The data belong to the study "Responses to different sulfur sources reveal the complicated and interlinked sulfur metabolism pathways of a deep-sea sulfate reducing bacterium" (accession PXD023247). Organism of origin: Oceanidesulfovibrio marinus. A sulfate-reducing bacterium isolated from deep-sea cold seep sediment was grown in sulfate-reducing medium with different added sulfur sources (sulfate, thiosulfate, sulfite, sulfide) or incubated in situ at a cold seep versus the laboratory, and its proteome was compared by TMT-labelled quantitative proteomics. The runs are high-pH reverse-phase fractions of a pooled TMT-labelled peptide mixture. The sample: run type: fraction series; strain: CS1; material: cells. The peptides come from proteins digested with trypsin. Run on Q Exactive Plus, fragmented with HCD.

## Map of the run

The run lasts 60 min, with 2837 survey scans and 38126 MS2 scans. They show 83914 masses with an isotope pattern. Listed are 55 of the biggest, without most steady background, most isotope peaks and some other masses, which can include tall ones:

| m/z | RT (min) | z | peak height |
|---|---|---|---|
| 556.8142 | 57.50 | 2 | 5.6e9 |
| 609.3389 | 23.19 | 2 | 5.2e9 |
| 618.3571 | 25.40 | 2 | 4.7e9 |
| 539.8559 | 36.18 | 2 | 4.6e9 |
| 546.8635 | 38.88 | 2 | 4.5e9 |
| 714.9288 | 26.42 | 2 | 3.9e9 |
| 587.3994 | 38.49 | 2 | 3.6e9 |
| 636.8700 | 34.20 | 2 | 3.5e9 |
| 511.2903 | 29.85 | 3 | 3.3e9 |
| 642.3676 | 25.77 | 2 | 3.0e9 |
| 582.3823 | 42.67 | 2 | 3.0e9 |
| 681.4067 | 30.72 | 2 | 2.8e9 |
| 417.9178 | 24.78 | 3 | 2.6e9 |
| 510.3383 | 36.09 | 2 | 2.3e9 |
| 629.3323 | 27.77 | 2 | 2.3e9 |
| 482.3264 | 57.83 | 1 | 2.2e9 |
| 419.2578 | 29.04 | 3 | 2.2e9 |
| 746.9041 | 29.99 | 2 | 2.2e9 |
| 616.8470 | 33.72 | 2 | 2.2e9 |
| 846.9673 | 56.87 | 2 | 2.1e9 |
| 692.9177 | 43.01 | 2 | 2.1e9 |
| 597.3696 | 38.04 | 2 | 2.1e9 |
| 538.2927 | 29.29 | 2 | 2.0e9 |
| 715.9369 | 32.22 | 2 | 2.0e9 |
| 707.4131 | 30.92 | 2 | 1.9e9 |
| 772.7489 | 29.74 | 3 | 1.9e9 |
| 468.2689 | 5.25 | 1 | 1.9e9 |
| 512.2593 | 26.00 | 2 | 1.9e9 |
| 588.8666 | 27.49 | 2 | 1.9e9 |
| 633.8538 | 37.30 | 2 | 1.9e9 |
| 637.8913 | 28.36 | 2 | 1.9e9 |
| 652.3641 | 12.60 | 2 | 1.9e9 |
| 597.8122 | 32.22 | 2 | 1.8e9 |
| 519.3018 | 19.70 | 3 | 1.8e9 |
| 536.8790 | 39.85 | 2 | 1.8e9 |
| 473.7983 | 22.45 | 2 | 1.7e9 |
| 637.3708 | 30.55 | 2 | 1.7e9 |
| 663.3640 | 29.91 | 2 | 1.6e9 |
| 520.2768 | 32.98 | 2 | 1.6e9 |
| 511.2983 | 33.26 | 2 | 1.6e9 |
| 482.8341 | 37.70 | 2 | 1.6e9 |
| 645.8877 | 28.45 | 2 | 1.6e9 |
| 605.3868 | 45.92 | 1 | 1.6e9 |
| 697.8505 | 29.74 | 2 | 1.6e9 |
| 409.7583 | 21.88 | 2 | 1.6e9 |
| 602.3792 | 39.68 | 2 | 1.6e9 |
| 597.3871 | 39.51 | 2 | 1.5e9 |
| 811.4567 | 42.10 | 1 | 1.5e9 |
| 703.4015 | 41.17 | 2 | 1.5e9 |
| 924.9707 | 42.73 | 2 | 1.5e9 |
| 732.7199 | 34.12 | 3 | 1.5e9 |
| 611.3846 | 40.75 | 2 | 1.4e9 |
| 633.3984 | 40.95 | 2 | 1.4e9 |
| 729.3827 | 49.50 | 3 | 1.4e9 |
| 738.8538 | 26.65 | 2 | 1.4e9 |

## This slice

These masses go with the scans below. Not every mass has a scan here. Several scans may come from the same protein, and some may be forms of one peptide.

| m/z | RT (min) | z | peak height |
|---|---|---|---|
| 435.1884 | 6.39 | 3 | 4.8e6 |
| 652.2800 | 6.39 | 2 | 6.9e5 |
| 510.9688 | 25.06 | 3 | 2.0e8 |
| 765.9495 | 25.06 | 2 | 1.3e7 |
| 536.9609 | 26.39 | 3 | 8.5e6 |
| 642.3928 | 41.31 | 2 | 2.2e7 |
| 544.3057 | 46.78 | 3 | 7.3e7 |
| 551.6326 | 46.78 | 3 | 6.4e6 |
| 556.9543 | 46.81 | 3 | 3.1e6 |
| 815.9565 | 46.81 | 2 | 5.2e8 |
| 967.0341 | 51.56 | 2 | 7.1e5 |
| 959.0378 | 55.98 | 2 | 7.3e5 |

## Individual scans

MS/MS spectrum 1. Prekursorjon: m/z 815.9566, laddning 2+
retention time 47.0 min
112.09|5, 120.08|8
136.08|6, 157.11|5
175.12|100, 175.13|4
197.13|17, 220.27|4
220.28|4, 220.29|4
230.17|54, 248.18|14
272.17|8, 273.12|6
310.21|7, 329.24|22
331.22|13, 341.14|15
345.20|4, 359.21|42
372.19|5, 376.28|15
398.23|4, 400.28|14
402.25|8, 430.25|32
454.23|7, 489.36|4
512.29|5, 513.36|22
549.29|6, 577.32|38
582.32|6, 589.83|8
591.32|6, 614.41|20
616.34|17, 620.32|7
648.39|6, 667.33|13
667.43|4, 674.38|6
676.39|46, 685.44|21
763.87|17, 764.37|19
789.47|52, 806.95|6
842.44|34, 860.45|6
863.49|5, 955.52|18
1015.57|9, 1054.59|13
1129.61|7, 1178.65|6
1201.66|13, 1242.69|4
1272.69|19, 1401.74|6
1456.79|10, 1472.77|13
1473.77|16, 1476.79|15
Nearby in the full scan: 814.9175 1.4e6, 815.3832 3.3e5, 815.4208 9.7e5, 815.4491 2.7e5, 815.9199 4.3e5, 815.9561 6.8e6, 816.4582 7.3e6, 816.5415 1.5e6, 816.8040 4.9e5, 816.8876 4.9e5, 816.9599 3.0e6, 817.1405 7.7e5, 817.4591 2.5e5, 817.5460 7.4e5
Call: [TMT6plex]-EAFVLPENIVDR 99%
Protein: 2-oxoglutarate oxidoreductase (DQK91_04190, A0A6P1ZN89)
Fragment assignments:
112.09|5 imm(R-NH3), 120.08|8 imm(F)
136.08|6 ?, 157.11|5 y1-H2O
175.12|100 y1, 175.13|4 ?
197.13|17 ?, 220.27|4 ?
220.28|4 ?, 220.29|4 ?
230.17|54 whole tag, 248.18|14 ?
272.17|8 ?, 273.12|6 y2-NH3
310.21|7 VLP internal, 329.24|22 ?
331.22|13 a1, 341.14|15 PEN internal
345.20|4 ?, 359.21|42 b1
372.19|5 y3-NH3, 376.28|15 ?
398.23|4 ?, 400.28|14 ?
402.25|8 a2, 430.25|32 b2
454.23|7 LPEN internal, 489.36|4 ?
512.29|5 ?, 513.36|22 ?
549.29|6 ?, 577.32|38 b3
582.32|6 ?, 589.83|8 ?
591.32|6 ?, 614.41|20 ?
616.34|17 y5, 620.32|7 ?
648.39|6 a4, 667.33|13 ?
667.43|4 ?, 674.38|6 ?
676.39|46 b4, 685.44|21 ?
763.87|17 ?, 764.37|19 ?
789.47|52 b5, 806.95|6 precursor-H2O++
842.44|34 y7, 860.45|6 ?
863.49|5 ?, 955.52|18 y8
1015.57|9 b7, 1054.59|13 y9
1129.61|7 b8, 1178.65|6 ?
1201.66|13 y10, 1242.69|4 b9
1272.69|19 y11, 1401.74|6 ?
1456.79|10 b11, 1472.77|13 ?
1473.77|16 ?, 1476.79|15 ?

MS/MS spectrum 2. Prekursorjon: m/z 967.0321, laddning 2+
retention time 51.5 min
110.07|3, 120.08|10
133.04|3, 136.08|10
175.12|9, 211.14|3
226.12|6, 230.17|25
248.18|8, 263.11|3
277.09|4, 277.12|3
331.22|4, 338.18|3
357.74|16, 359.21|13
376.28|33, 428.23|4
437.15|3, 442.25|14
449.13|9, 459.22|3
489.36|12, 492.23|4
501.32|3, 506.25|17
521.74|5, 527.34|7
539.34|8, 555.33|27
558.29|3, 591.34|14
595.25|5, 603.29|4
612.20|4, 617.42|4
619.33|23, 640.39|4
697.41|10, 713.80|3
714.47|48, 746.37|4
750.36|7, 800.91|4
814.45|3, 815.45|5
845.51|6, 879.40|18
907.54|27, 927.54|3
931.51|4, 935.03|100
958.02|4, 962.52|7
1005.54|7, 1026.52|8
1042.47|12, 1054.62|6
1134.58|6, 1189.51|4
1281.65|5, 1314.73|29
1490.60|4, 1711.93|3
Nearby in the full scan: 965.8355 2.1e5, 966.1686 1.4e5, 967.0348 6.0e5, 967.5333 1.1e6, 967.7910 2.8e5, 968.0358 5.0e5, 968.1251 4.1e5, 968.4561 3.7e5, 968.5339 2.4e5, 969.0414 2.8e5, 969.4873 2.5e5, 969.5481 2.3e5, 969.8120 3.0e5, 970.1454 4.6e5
Call: [TMT6plex]-EM[Oxidation]IPYFPLGTYK[TMT6plex] 99%
Protein: 2-oxoglutarate oxidoreductase (DQK91_04190, A0A6P1ZN89)
Fragment assignments:
110.07|3 ?, 120.08|10 imm(F)
133.04|3 ?, 136.08|10 imm(Y)
175.12|9 ?, 211.14|3 ?
226.12|6 ?, 230.17|25 whole tag
248.18|8 ?, 263.11|3 ?
277.09|4 ?, 277.12|3 ?
331.22|4 a1, 338.18|3 ?
357.74|16 ?, 359.21|13 b1
376.28|33 y1, 428.23|4 ?
437.15|3 ?, 442.25|14 b2-CH4SO
449.13|9 ?, 459.22|3 ?
489.36|12 ?, 492.23|4 ?
501.32|3 ?, 506.25|17 b2
521.74|5 ?, 527.34|7 ?
539.34|8 y2, 555.33|27 b3-CH4SO
558.29|3 ?, 591.34|14 a3
595.25|5 ?, 603.29|4 ?
612.20|4 ?, 617.42|4 ?
619.33|23 b3, 640.39|4 y3
697.41|10 y4, 713.80|3 ?
714.47|48 ?, 746.37|4 ?
750.36|7 ?, 800.91|4 ?
814.45|3 ?, 815.45|5 b5-CH4SO
845.51|6 ?, 879.40|18 ?
907.54|27 y6, 927.54|3 ?
931.51|4 ?, 935.03|100 precursor-CH4SO++
958.02|4 precursor-H2O++, 962.52|7 b6-CH4SO
1005.54|7 ?, 1026.52|8 b6
1042.47|12 ?, 1054.62|6 y7
1134.58|6 ?, 1189.51|4 ?
1281.65|5 ?, 1314.73|29 y9
1490.60|4 ?, 1711.93|3 ?

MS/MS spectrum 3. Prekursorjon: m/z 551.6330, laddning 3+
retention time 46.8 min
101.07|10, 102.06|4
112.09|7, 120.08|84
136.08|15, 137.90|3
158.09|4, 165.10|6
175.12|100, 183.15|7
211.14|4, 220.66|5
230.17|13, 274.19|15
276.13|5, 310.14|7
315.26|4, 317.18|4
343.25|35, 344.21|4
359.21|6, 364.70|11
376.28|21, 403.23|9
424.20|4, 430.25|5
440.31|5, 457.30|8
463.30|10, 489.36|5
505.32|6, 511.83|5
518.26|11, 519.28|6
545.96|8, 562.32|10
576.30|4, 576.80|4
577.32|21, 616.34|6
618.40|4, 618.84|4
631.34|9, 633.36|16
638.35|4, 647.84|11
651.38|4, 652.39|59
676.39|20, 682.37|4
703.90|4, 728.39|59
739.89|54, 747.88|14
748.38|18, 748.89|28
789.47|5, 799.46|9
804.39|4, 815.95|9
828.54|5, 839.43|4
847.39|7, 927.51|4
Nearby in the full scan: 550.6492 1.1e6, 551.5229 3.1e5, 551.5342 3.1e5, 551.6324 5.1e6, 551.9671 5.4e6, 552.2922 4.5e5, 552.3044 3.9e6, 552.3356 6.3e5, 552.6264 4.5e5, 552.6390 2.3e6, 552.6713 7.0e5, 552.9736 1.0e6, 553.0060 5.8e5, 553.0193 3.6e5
Compared with scan 1, the neutral mass is about 21.98 Da heavier. Recurring here: that scan's b1, b2, b3, b4, b5, y1 and y5.
Call: [TMT6plex]-EAFVLPENIVDR plus a sodium ion in place of a proton (+21.982 Da), site not determined 90%
Protein: 2-oxoglutarate oxidoreductase (DQK91_04190, A0A6P1ZN89)
Fragment assignments:
101.07|10 ?, 102.06|4 imm(E)
112.09|7 imm(R-NH3), 120.08|84 imm(F)
136.08|15 ?, 137.90|3 ?
158.09|4 y1-NH3, 165.10|6 ?
175.12|100 y1, 183.15|7 ?
211.14|4 ?, 220.66|5 ?
230.17|13 whole tag, 274.19|15 ?
276.13|5 ?, 310.14|7 ?
315.26|4 ?, 317.18|4 ?
343.25|35 ?, 344.21|4 ?
359.21|6 b1, 364.70|11 ?
376.28|21 ?, 403.23|9 ?
424.20|4 y7-NH3++, 430.25|5 b2
440.31|5 ?, 457.30|8 ?
463.30|10 ?, 489.36|5 ?
505.32|6 ?, 511.83|5 ?
518.26|11 ?, 519.28|6 ?
545.96|8 precursor-NH3+++, 562.32|10 ?
576.30|4 ?, 576.80|4 ?
577.32|21 b3, 616.34|6 y5
618.40|4 ?, 618.84|4 ?
631.34|9 ?, 633.36|16 ?
638.35|4 ?, 647.84|11 y11++
651.38|4 ?, 652.39|59 ?
676.39|20 b4, 682.37|4 ?
703.90|4 ?, 728.39|59 ?
739.89|54 ?, 747.88|14 ?
748.38|18 ?, 748.89|28 ?
789.47|5 b5, 799.46|9 ?
804.39|4 ?, 815.95|9 ?
828.54|5 ?, 839.43|4 ?
847.39|7 y7-NH3, 927.51|4 ?

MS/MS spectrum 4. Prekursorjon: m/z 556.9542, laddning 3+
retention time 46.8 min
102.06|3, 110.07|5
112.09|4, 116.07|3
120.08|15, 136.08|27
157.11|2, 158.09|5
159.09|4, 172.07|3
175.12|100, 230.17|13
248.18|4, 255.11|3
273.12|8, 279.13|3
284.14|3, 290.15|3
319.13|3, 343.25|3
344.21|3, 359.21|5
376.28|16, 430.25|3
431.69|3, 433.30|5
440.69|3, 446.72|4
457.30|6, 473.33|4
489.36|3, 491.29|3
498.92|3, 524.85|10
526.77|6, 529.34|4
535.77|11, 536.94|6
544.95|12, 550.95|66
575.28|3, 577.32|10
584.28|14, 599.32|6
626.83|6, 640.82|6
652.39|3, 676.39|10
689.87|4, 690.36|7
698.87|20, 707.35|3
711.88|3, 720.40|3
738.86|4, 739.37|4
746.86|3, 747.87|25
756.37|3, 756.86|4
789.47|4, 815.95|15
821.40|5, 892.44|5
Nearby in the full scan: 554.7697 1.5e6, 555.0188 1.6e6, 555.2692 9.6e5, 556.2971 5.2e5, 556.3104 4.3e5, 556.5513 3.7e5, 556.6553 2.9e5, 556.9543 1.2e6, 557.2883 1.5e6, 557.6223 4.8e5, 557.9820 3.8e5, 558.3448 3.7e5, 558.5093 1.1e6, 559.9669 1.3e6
Compared with scan 1, the neutral mass is about 37.94 Da heavier. Recurring here: that scan's b1, b2, b3, b4, b5 and y1.
Call: [TMT6plex]-EAFVLPENIVDR, carrying a calcium ion in place of two protons (+37.947 Da) at an undetermined site 90%
Protein: 2-oxoglutarate oxidoreductase (DQK91_04190, A0A6P1ZN89)
Fragment assignments:
102.06|3 imm(E), 110.07|5 ?
112.09|4 imm(R-NH3), 116.07|3 ?
120.08|15 imm(F), 136.08|27 ?
157.11|2 y1-H2O, 158.09|5 y1-NH3
159.09|4 ?, 172.07|3 ?
175.12|100 y1, 230.17|13 whole tag
248.18|4 ?, 255.11|3 ?
273.12|8 y2-NH3, 279.13|3 ?
284.14|3 ?, 290.15|3 y2
319.13|3 ?, 343.25|3 ?
344.21|3 ?, 359.21|5 b1
376.28|16 ?, 430.25|3 b2
431.69|3 y7-H2O++, 433.30|5 ?
440.69|3 y7++, 446.72|4 ?
457.30|6 ?, 473.33|4 ?
489.36|3 ?, 491.29|3 ?
498.92|3 ?, 524.85|10 ?
526.77|6 ?, 529.34|4 ?
535.77|11 ?, 536.94|6 ?
544.95|12 ?, 550.95|66 precursor-H2O+++
575.28|3 ?, 577.32|10 b3
584.28|14 ?, 599.32|6 y5-NH3
626.83|6 ?, 640.82|6 ?
652.39|3 ?, 676.39|10 b4
689.87|4 ?, 690.36|7 ?
698.87|20 ?, 707.35|3 ?
711.88|3 ?, 720.40|3 ?
738.86|4 ?, 739.37|4 ?
746.86|3 ?, 747.87|25 ?
756.37|3 ?, 756.86|4 ?
789.47|4 b5, 815.95|15 ?
821.40|5 ?, 892.44|5 ?

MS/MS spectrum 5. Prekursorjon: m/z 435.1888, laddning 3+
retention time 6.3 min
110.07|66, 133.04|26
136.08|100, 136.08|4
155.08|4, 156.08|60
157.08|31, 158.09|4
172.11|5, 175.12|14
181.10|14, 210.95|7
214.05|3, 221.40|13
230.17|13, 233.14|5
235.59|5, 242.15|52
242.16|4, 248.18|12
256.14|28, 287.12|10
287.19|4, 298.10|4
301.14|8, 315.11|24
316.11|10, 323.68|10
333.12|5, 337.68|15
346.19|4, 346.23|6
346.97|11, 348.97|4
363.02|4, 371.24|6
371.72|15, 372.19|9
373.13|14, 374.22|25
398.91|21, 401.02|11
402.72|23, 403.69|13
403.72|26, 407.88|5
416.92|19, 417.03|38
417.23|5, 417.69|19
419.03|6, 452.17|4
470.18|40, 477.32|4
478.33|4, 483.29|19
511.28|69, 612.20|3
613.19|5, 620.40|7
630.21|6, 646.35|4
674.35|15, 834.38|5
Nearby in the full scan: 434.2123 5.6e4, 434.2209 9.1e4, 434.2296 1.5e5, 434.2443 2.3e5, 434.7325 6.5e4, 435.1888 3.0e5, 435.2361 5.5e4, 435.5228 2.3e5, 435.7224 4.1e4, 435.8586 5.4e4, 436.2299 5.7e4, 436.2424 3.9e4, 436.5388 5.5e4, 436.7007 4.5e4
Call: [TMT6plex]-GSHYC[Carbamidomethyl]PGC[Carbamidomethyl]H 99%
Protein: 2-oxoglutarate oxidoreductase (DQK91_04190, A0A6P1ZN89)
Fragment assignments:
110.07|66 imm(H), 133.04|26 imm(C(cam))
136.08|100 imm(Y), 136.08|4 ?
155.08|4 PG internal, 156.08|60 y1
157.08|31 ?, 158.09|4 ?
172.11|5 ?, 175.12|14 ?
181.10|14 ?, 210.95|7 ?
214.05|3 ?, 221.40|13 ?
230.17|13 whole tag, 233.14|5 ?
235.59|5 y4++, 242.15|52 ?
242.16|4 ?, 248.18|12 ?
256.14|28 b3++, 287.12|10 ?
287.19|4 b1, 298.10|4 y2-H2O
301.14|8 ?, 315.11|24 C[Carbamidomethyl]PG internal
316.11|10 y2, 323.68|10 ?
333.12|5 ?, 337.68|15 b4++
346.19|4 ?, 346.23|6 a2
346.97|11 ?, 348.97|4 ?
363.02|4 ?, 371.24|6 ?
371.72|15 ?, 372.19|9 ?
373.13|14 y3, 374.22|25 b2
398.91|21 ?, 401.02|11 ?
402.72|23 ?, 403.69|13 ?
403.72|26 ?, 407.88|5 ?
416.92|19 ?, 417.03|38 ?
417.23|5 ?, 417.69|19 b5++
419.03|6 ?, 452.17|4 y4-H2O
470.18|40 y4, 477.32|4 ?
478.33|4 ?, 483.29|19 a3
511.28|69 b3, 612.20|3 ?
613.19|5 ?, 620.40|7 ?
630.21|6 y5, 646.35|4 a4
674.35|15 b4, 834.38|5 b5

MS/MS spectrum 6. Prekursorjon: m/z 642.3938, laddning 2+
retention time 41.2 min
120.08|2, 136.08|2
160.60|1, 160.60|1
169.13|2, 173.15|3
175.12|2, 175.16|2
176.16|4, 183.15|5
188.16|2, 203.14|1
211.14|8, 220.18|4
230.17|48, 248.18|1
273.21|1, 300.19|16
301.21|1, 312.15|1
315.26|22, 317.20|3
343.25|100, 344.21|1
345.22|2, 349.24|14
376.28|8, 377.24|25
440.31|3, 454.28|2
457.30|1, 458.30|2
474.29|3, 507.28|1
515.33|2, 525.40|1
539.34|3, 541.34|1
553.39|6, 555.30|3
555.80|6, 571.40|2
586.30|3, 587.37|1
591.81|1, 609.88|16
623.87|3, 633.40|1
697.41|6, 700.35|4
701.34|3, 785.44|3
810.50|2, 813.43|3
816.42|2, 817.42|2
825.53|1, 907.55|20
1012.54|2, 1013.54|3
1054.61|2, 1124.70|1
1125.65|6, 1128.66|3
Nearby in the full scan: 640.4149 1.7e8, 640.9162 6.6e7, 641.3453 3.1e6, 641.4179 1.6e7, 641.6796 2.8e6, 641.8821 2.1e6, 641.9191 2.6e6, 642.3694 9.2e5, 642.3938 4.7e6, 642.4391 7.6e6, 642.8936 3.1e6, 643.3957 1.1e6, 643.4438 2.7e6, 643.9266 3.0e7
Compared with scan 2, the neutral mass is about 649.28 Da lighter. Shared peaks include scan 2's y1, y2, y4 and y6. Moved by the same mass: scan 2's b6 to 377.24 (b1 here).
Call: [TMT6plex]-FPLGTYK[TMT6plex] 95%
Protein: 2-oxoglutarate oxidoreductase (DQK91_04190, A0A6P1ZN89)
Fragment assignments:
120.08|2 imm(F), 136.08|2 imm(Y)
160.60|1 ?, 160.60|1 ?
169.13|2 ?, 173.15|3 ?
175.12|2 ?, 175.16|2 ?
176.16|4 ?, 183.15|5 ?
188.16|2 ?, 203.14|1 ?
211.14|8 ?, 220.18|4 ?
230.17|48 whole tag, 248.18|1 ?
273.21|1 ?, 300.19|16 ?
301.21|1 ?, 312.15|1 ?
315.26|22 ?, 317.20|3 ?
343.25|100 ?, 344.21|1 ?
345.22|2 ?, 349.24|14 a1
376.28|8 y1, 377.24|25 b1
440.31|3 ?, 454.28|2 y6++
457.30|1 ?, 458.30|2 ?
474.29|3 b2, 507.28|1 ?
515.33|2 ?, 525.40|1 ?
539.34|3 y2, 541.34|1 ?
553.39|6 ?, 555.30|3 ?
555.80|6 ?, 571.40|2 ?
586.30|3 ?, 587.37|1 b3
591.81|1 ?, 609.88|16 ?
623.87|3 ?, 633.40|1 ?
697.41|6 y4, 700.35|4 ?
701.34|3 ?, 785.44|3 ?
810.50|2 y5, 813.43|3 ?
816.42|2 ?, 817.42|2 ?
825.53|1 ?, 907.55|20 y6
1012.54|2 ?, 1013.54|3 ?
1054.61|2 ?, 1124.70|1 ?
1125.65|6 ?, 1128.66|3 ?

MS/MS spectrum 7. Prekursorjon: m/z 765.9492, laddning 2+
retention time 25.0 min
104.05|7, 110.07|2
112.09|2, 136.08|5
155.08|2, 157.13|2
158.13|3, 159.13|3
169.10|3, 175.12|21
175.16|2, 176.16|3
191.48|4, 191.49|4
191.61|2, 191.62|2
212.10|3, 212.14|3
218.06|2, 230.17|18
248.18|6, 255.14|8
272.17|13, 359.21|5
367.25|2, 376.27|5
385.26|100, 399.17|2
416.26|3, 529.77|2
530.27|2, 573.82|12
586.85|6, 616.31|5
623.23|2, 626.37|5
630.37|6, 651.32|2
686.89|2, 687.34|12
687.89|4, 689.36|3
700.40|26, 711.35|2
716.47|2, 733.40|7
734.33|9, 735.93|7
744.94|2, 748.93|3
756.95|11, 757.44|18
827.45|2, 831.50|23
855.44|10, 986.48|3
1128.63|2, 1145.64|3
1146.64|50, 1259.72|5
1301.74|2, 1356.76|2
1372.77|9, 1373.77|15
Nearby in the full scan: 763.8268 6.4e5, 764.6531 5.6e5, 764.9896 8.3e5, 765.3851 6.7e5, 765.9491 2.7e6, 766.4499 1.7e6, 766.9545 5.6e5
Call: [TMT6plex]-EK[TMT6plex]DSLDLPR 99%
Protein: Hsp20/alpha crystallin family protein (DQK91_13535, A0A6P1ZF78)
Fragment assignments:
104.05|7 ?, 110.07|2 ?
112.09|2 imm(R-NH3), 136.08|5 ?
155.08|2 ?, 157.13|2 ?
158.13|3 ?, 159.13|3 ?
169.10|3 ?, 175.12|21 y1
175.16|2 ?, 176.16|3 ?
191.48|4 ?, 191.49|4 ?
191.61|2 ?, 191.62|2 ?
212.10|3 ?, 212.14|3 ?
218.06|2 ?, 230.17|18 whole tag
248.18|6 ?, 255.14|8 y2-NH3
272.17|13 y2, 359.21|5 b1
367.25|2 y3-H2O, 376.27|5 ?
385.26|100 y3, 399.17|2 ?
416.26|3 ?, 529.77|2 ?
530.27|2 ?, 573.82|12 b6++
586.85|6 y8++, 616.31|5 ?
623.23|2 ?, 626.37|5 ?
630.37|6 b7++, 651.32|2 ?
686.89|2 ?, 687.34|12 ?
687.89|4 ?, 689.36|3 ?
700.40|26 y6, 711.35|2 ?
716.47|2 b2, 733.40|7 ?
734.33|9 ?, 735.93|7 ?
744.94|2 ?, 748.93|3 ?
756.95|11 precursor-H2O++, 757.44|18 precursor-NH3++
827.45|2 ?, 831.50|23 b3
855.44|10 ?, 986.48|3 ?
1128.63|2 b6-H2O, 1145.64|3 ?
1146.64|50 b6, 1259.72|5 b7
1301.74|2 ?, 1356.76|2 ?
1372.77|9 ?, 1373.77|15 ?

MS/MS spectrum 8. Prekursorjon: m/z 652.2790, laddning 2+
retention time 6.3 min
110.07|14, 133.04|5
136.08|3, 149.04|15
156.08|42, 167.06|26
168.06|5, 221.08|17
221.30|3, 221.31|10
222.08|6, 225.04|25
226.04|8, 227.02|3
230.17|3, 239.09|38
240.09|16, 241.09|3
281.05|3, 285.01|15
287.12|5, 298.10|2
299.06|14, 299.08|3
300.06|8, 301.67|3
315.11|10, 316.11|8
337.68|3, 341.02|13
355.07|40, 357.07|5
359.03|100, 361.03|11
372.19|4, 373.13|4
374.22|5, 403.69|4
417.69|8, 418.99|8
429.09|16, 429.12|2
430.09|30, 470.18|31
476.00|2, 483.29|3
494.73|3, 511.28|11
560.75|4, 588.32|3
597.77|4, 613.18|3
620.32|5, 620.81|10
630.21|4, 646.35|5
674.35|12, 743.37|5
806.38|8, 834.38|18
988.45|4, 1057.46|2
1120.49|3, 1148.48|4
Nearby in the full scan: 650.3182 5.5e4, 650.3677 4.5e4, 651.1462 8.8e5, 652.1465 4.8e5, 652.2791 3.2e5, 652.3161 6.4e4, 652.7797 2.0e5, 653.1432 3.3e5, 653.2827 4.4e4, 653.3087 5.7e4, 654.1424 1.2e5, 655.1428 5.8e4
Same neutral mass as scan 5, at another charge and at about the same time. Shared peaks include scan 5's b4++, b5, b5++, y1, y2, y3, y4 and y5.
Call: [TMT6plex]-GSHYC[Carbamidomethyl]PGC[Carbamidomethyl]H 99%
Protein: 2-oxoglutarate oxidoreductase (DQK91_04190, A0A6P1ZN89)
Fragment assignments:
110.07|14 imm(H), 133.04|5 imm(C(cam))
136.08|3 imm(Y), 149.04|15 ?
156.08|42 y1, 167.06|26 ?
168.06|5 ?, 221.08|17 ?
221.30|3 ?, 221.31|10 ?
222.08|6 ?, 225.04|25 ?
226.04|8 ?, 227.02|3 ?
230.17|3 whole tag, 239.09|38 ?
240.09|16 ?, 241.09|3 ?
281.05|3 ?, 285.01|15 ?
287.12|5 ?, 298.10|2 y2-H2O
299.06|14 ?, 299.08|3 ?
300.06|8 ?, 301.67|3 ?
315.11|10 C[Carbamidomethyl]PG internal, 316.11|8 y2
337.68|3 b4++, 341.02|13 ?
355.07|40 ?, 357.07|5 ?
359.03|100 ?, 361.03|11 ?
372.19|4 ?, 373.13|4 y3
374.22|5 b2, 403.69|4 ?
417.69|8 b5++, 418.99|8 ?
429.09|16 ?, 429.12|2 ?
430.09|30 ?, 470.18|31 y4
476.00|2 ?, 483.29|3 a3
494.73|3 b7++, 511.28|11 b3
560.75|4 ?, 588.32|3 ?
597.77|4 ?, 613.18|3 ?
620.32|5 ?, 620.81|10 ?
630.21|4 y5, 646.35|5 a4
674.35|12 b4, 743.37|5 ?
806.38|8 a5, 834.38|18 b5
988.45|4 b7, 1057.46|2 ?
1120.49|3 a8, 1148.48|4 b8

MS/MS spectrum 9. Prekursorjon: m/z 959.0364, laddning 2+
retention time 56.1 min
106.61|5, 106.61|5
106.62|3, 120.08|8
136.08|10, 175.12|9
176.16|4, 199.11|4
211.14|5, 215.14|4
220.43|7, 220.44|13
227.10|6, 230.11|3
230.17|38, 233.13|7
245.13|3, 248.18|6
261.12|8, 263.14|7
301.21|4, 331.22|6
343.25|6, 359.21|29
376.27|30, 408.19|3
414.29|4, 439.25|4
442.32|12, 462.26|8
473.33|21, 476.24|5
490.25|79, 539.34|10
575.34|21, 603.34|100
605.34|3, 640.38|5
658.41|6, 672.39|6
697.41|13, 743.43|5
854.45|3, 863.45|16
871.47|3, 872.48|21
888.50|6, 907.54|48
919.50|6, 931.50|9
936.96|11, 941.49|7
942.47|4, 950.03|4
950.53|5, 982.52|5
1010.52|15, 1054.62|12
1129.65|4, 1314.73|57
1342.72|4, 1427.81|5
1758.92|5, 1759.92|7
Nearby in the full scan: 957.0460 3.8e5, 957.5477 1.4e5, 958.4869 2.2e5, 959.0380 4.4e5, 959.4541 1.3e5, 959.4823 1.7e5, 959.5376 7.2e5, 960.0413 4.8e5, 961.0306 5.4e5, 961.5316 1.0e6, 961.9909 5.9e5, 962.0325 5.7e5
Compared with scan 2, this peptide measures about 15.99 Da lighter. Recurring here: scan 2's b1, y1, y2, y3, y4, y6, y7 and y9. Shifted by that mass: that scan's b2 to 490.25, b3 to 603.34, b6 to 1010.52.
Call: [TMT6plex]-EMIPYFPLGTYK[TMT6plex] 99%
Protein: 2-oxoglutarate oxidoreductase (DQK91_04190, A0A6P1ZN89)
Fragment assignments:
106.61|5 ?, 106.61|5 ?
106.62|3 ?, 120.08|8 imm(F)
136.08|10 imm(Y), 175.12|9 ?
176.16|4 ?, 199.11|4 ?
211.14|5 IP internal, 215.14|4 ?
220.43|7 ?, 220.44|13 ?
227.10|6 ?, 230.11|3 ?
230.17|38 whole tag, 233.13|7 PY-CO internal
245.13|3 FP internal, 248.18|6 ?
261.12|8 PY internal, 263.14|7 ?
301.21|4 ?, 331.22|6 a1
343.25|6 ?, 359.21|29 b1
376.27|30 y1, 408.19|3 PYF internal
414.29|4 ?, 439.25|4 ?
442.32|12 ?, 462.26|8 a2
473.33|21 ?, 476.24|5 ?
490.25|79 b2, 539.34|10 y2
575.34|21 a3, 603.34|100 b3
605.34|3 ?, 640.38|5 y3
658.41|6 ?, 672.39|6 ?
697.41|13 y4, 743.43|5 ?
854.45|3 ?, 863.45|16 b5
871.47|3 ?, 872.48|21 ?
888.50|6 ?, 907.54|48 y6
919.50|6 ?, 931.50|9 ?
936.96|11 ?, 941.49|7 ?
942.47|4 ?, 950.03|4 precursor-H2O++
950.53|5 precursor-NH3++, 982.52|5 a6
1010.52|15 b6, 1054.62|12 y7
1129.65|4 ?, 1314.73|57 y9
1342.72|4 ?, 1427.81|5 y10
1758.92|5 ?, 1759.92|7 ?

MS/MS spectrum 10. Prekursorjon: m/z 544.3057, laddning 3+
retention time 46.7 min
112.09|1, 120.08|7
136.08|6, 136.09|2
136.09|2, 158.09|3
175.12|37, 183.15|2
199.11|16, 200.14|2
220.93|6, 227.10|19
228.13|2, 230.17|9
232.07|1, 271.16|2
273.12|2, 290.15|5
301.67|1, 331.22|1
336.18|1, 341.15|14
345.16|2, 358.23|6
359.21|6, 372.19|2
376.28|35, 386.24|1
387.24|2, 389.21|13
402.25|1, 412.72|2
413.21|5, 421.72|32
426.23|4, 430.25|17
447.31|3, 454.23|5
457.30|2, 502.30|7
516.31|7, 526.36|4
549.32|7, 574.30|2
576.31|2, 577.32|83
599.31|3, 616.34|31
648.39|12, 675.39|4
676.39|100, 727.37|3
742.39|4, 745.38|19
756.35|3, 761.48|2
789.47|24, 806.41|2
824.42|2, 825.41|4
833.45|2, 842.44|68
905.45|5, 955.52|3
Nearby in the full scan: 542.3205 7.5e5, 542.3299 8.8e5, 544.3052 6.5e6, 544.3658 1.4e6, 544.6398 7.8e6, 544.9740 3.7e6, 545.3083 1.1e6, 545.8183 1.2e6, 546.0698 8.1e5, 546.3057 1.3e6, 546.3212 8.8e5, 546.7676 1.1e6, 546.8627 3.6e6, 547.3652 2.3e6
Same neutral mass as scan 1, at another charge and at about the same time. The peaks in common include that scan's b2, b3, b4, b5, y1, y5, y7 and y8.
Call: [TMT6plex]-EAFVLPENIVDR 99%
Protein: 2-oxoglutarate oxidoreductase (DQK91_04190, A0A6P1ZN89)
Fragment assignments:
112.09|1 imm(R-NH3), 120.08|7 imm(F)
136.08|6 ?, 136.09|2 ?
136.09|2 ?, 158.09|3 y1-NH3
175.12|37 y1, 183.15|2 ?
199.11|16 PE-CO internal, 200.14|2 NI-CO internal
220.93|6 ?, 227.10|19 PE internal
228.13|2 NI internal, 230.17|9 whole tag
232.07|1 ?, 271.16|2 ?
273.12|2 y2-NH3, 290.15|5 y2
301.67|1 ?, 331.22|1 a1
336.18|1 ?, 341.15|14 PEN internal
345.16|2 ?, 358.23|6 ?
359.21|6 b1, 372.19|2 y3-NH3
376.28|35 ?, 386.24|1 ?
387.24|2 ?, 389.21|13 y3
402.25|1 a2, 412.72|2 y7-H2O++
413.21|5 y7-NH3++, 421.72|32 y7++
426.23|4 ?, 430.25|17 b2
447.31|3 ?, 454.23|5 LPEN internal
457.30|2 ?, 502.30|7 y4
516.31|7 ?, 526.36|4 ?
549.32|7 a3, 574.30|2 ?
576.31|2 ?, 577.32|83 b3
599.31|3 y5-NH3, 616.34|31 y5
648.39|12 a4, 675.39|4 ?
676.39|100 b4, 727.37|3 y6-H2O
742.39|4 ?, 745.38|19 y6
756.35|3 ?, 761.48|2 a5
789.47|24 b5, 806.41|2 ?
824.42|2 y7-H2O, 825.41|4 y7-NH3
833.45|2 ?, 842.44|68 y7
905.45|5 ?, 955.52|3 y8

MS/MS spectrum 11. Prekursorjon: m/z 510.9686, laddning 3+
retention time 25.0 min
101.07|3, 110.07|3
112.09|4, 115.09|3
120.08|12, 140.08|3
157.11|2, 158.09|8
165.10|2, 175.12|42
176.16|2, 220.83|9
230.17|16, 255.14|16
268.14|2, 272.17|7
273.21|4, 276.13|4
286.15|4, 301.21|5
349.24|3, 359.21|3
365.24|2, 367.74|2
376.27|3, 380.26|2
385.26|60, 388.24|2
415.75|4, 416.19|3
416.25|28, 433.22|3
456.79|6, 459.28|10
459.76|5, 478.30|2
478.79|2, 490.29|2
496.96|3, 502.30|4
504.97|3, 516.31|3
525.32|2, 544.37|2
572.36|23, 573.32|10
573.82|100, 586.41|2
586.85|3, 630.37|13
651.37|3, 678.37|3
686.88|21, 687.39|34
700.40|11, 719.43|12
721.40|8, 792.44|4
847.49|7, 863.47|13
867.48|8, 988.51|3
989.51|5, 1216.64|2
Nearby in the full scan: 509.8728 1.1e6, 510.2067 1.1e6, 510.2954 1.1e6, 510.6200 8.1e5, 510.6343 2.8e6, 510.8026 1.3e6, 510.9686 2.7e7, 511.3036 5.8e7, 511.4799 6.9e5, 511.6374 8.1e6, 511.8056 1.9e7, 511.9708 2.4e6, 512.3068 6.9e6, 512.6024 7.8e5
Same neutral mass as scan 7, at another charge and at about the same time. Shared peaks include that scan's b1, b6++, b7++, y1, y2, y3, y6 and y8++.
Call: [TMT6plex]-EK[TMT6plex]DSLDLPR 99%
Protein: Hsp20/alpha crystallin family protein (DQK91_13535, A0A6P1ZF78)
Fragment assignments:
101.07|3 ?, 110.07|3 ?
112.09|4 imm(R-NH3), 115.09|3 ?
120.08|12 ?, 140.08|3 ?
157.11|2 y1-H2O, 158.09|8 y1-NH3
165.10|2 ?, 175.12|42 y1
176.16|2 ?, 220.83|9 ?
230.17|16 whole tag, 255.14|16 y2-NH3
268.14|2 ?, 272.17|7 y2
273.21|4 ?, 276.13|4 ?
286.15|4 ?, 301.21|5 ?
349.24|3 ?, 359.21|3 b1
365.24|2 ?, 367.74|2 ?
376.27|3 ?, 380.26|2 ?
385.26|60 y3, 388.24|2 ?
415.75|4 ?, 416.19|3 ?
416.25|28 b3++, 433.22|3 ?
456.79|6 ?, 459.28|10 ?
459.76|5 b4++, 478.30|2 ?
478.79|2 ?, 490.29|2 ?
496.96|3 ?, 502.30|4 ?
504.97|3 precursor-H2O+++, 516.31|3 b5++
525.32|2 ?, 544.37|2 ?
572.36|23 ?, 573.32|10 ?
573.82|100 b6++, 586.41|2 ?
586.85|3 y8++, 630.37|13 b7++
651.37|3 ?, 678.37|3 ?
686.88|21 ?, 687.39|34 ?
700.40|11 y6, 719.43|12 ?
721.40|8 ?, 792.44|4 ?
847.49|7 ?, 863.47|13 ?
867.48|8 ?, 988.51|3 ?
989.51|5 ?, 1216.64|2 ?

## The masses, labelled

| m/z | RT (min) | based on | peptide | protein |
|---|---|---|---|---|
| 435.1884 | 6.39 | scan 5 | [TMT6plex]-GSHYC[Carbamidomethyl]PGC[Carbamidomethyl]H | 2-oxoglutarate oxidoreductase (A0A6P1ZN89) |
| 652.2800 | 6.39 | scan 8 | [TMT6plex]-GSHYC[Carbamidomethyl]PGC[Carbamidomethyl]H | 2-oxoglutarate oxidoreductase (A0A6P1ZN89) |
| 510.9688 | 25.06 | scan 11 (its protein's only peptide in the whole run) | [TMT6plex]-EK[TMT6plex]DSLDLPR | Hsp20/alpha crystallin family protein (A0A6P1ZF78) (rests on one peptide) |
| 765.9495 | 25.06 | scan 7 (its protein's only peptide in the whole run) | [TMT6plex]-EK[TMT6plex]DSLDLPR | Hsp20/alpha crystallin family protein (A0A6P1ZF78) (rests on one peptide) |
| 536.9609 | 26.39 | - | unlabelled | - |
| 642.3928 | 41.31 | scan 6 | [TMT6plex]-FPLGTYK[TMT6plex] | 2-oxoglutarate oxidoreductase (A0A6P1ZN89) |
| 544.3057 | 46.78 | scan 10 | [TMT6plex]-EAFVLPENIVDR | 2-oxoglutarate oxidoreductase (A0A6P1ZN89) |
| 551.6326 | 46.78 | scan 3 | [TMT6plex]-EAFVLPENIVDR with a sodium ion in place of a proton (+21.982 Da) (unlocalised) | 2-oxoglutarate oxidoreductase (A0A6P1ZN89) |
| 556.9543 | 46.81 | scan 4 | [TMT6plex]-EAFVLPENIVDR + a calcium ion in place of two protons (+37.947 Da) (site open) | 2-oxoglutarate oxidoreductase (A0A6P1ZN89) |
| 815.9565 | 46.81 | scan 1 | [TMT6plex]-EAFVLPENIVDR | 2-oxoglutarate oxidoreductase (A0A6P1ZN89) |
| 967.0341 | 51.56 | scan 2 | [TMT6plex]-EM[Oxidation]IPYFPLGTYK[TMT6plex] | 2-oxoglutarate oxidoreductase (A0A6P1ZN89) |
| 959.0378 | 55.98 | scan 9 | [TMT6plex]-EMIPYFPLGTYK[TMT6plex] | 2-oxoglutarate oxidoreductase (A0A6P1ZN89) |

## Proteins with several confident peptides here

- Scans 1, 2, 3, 4, 5, 6, 8, 9 and 10: 4 peptides of 2-oxoglutarate oxidoreductase (DQK91_04190, A0A6P1ZN89). These scans cover residues 8-28 and 236-247 of its 250 residues.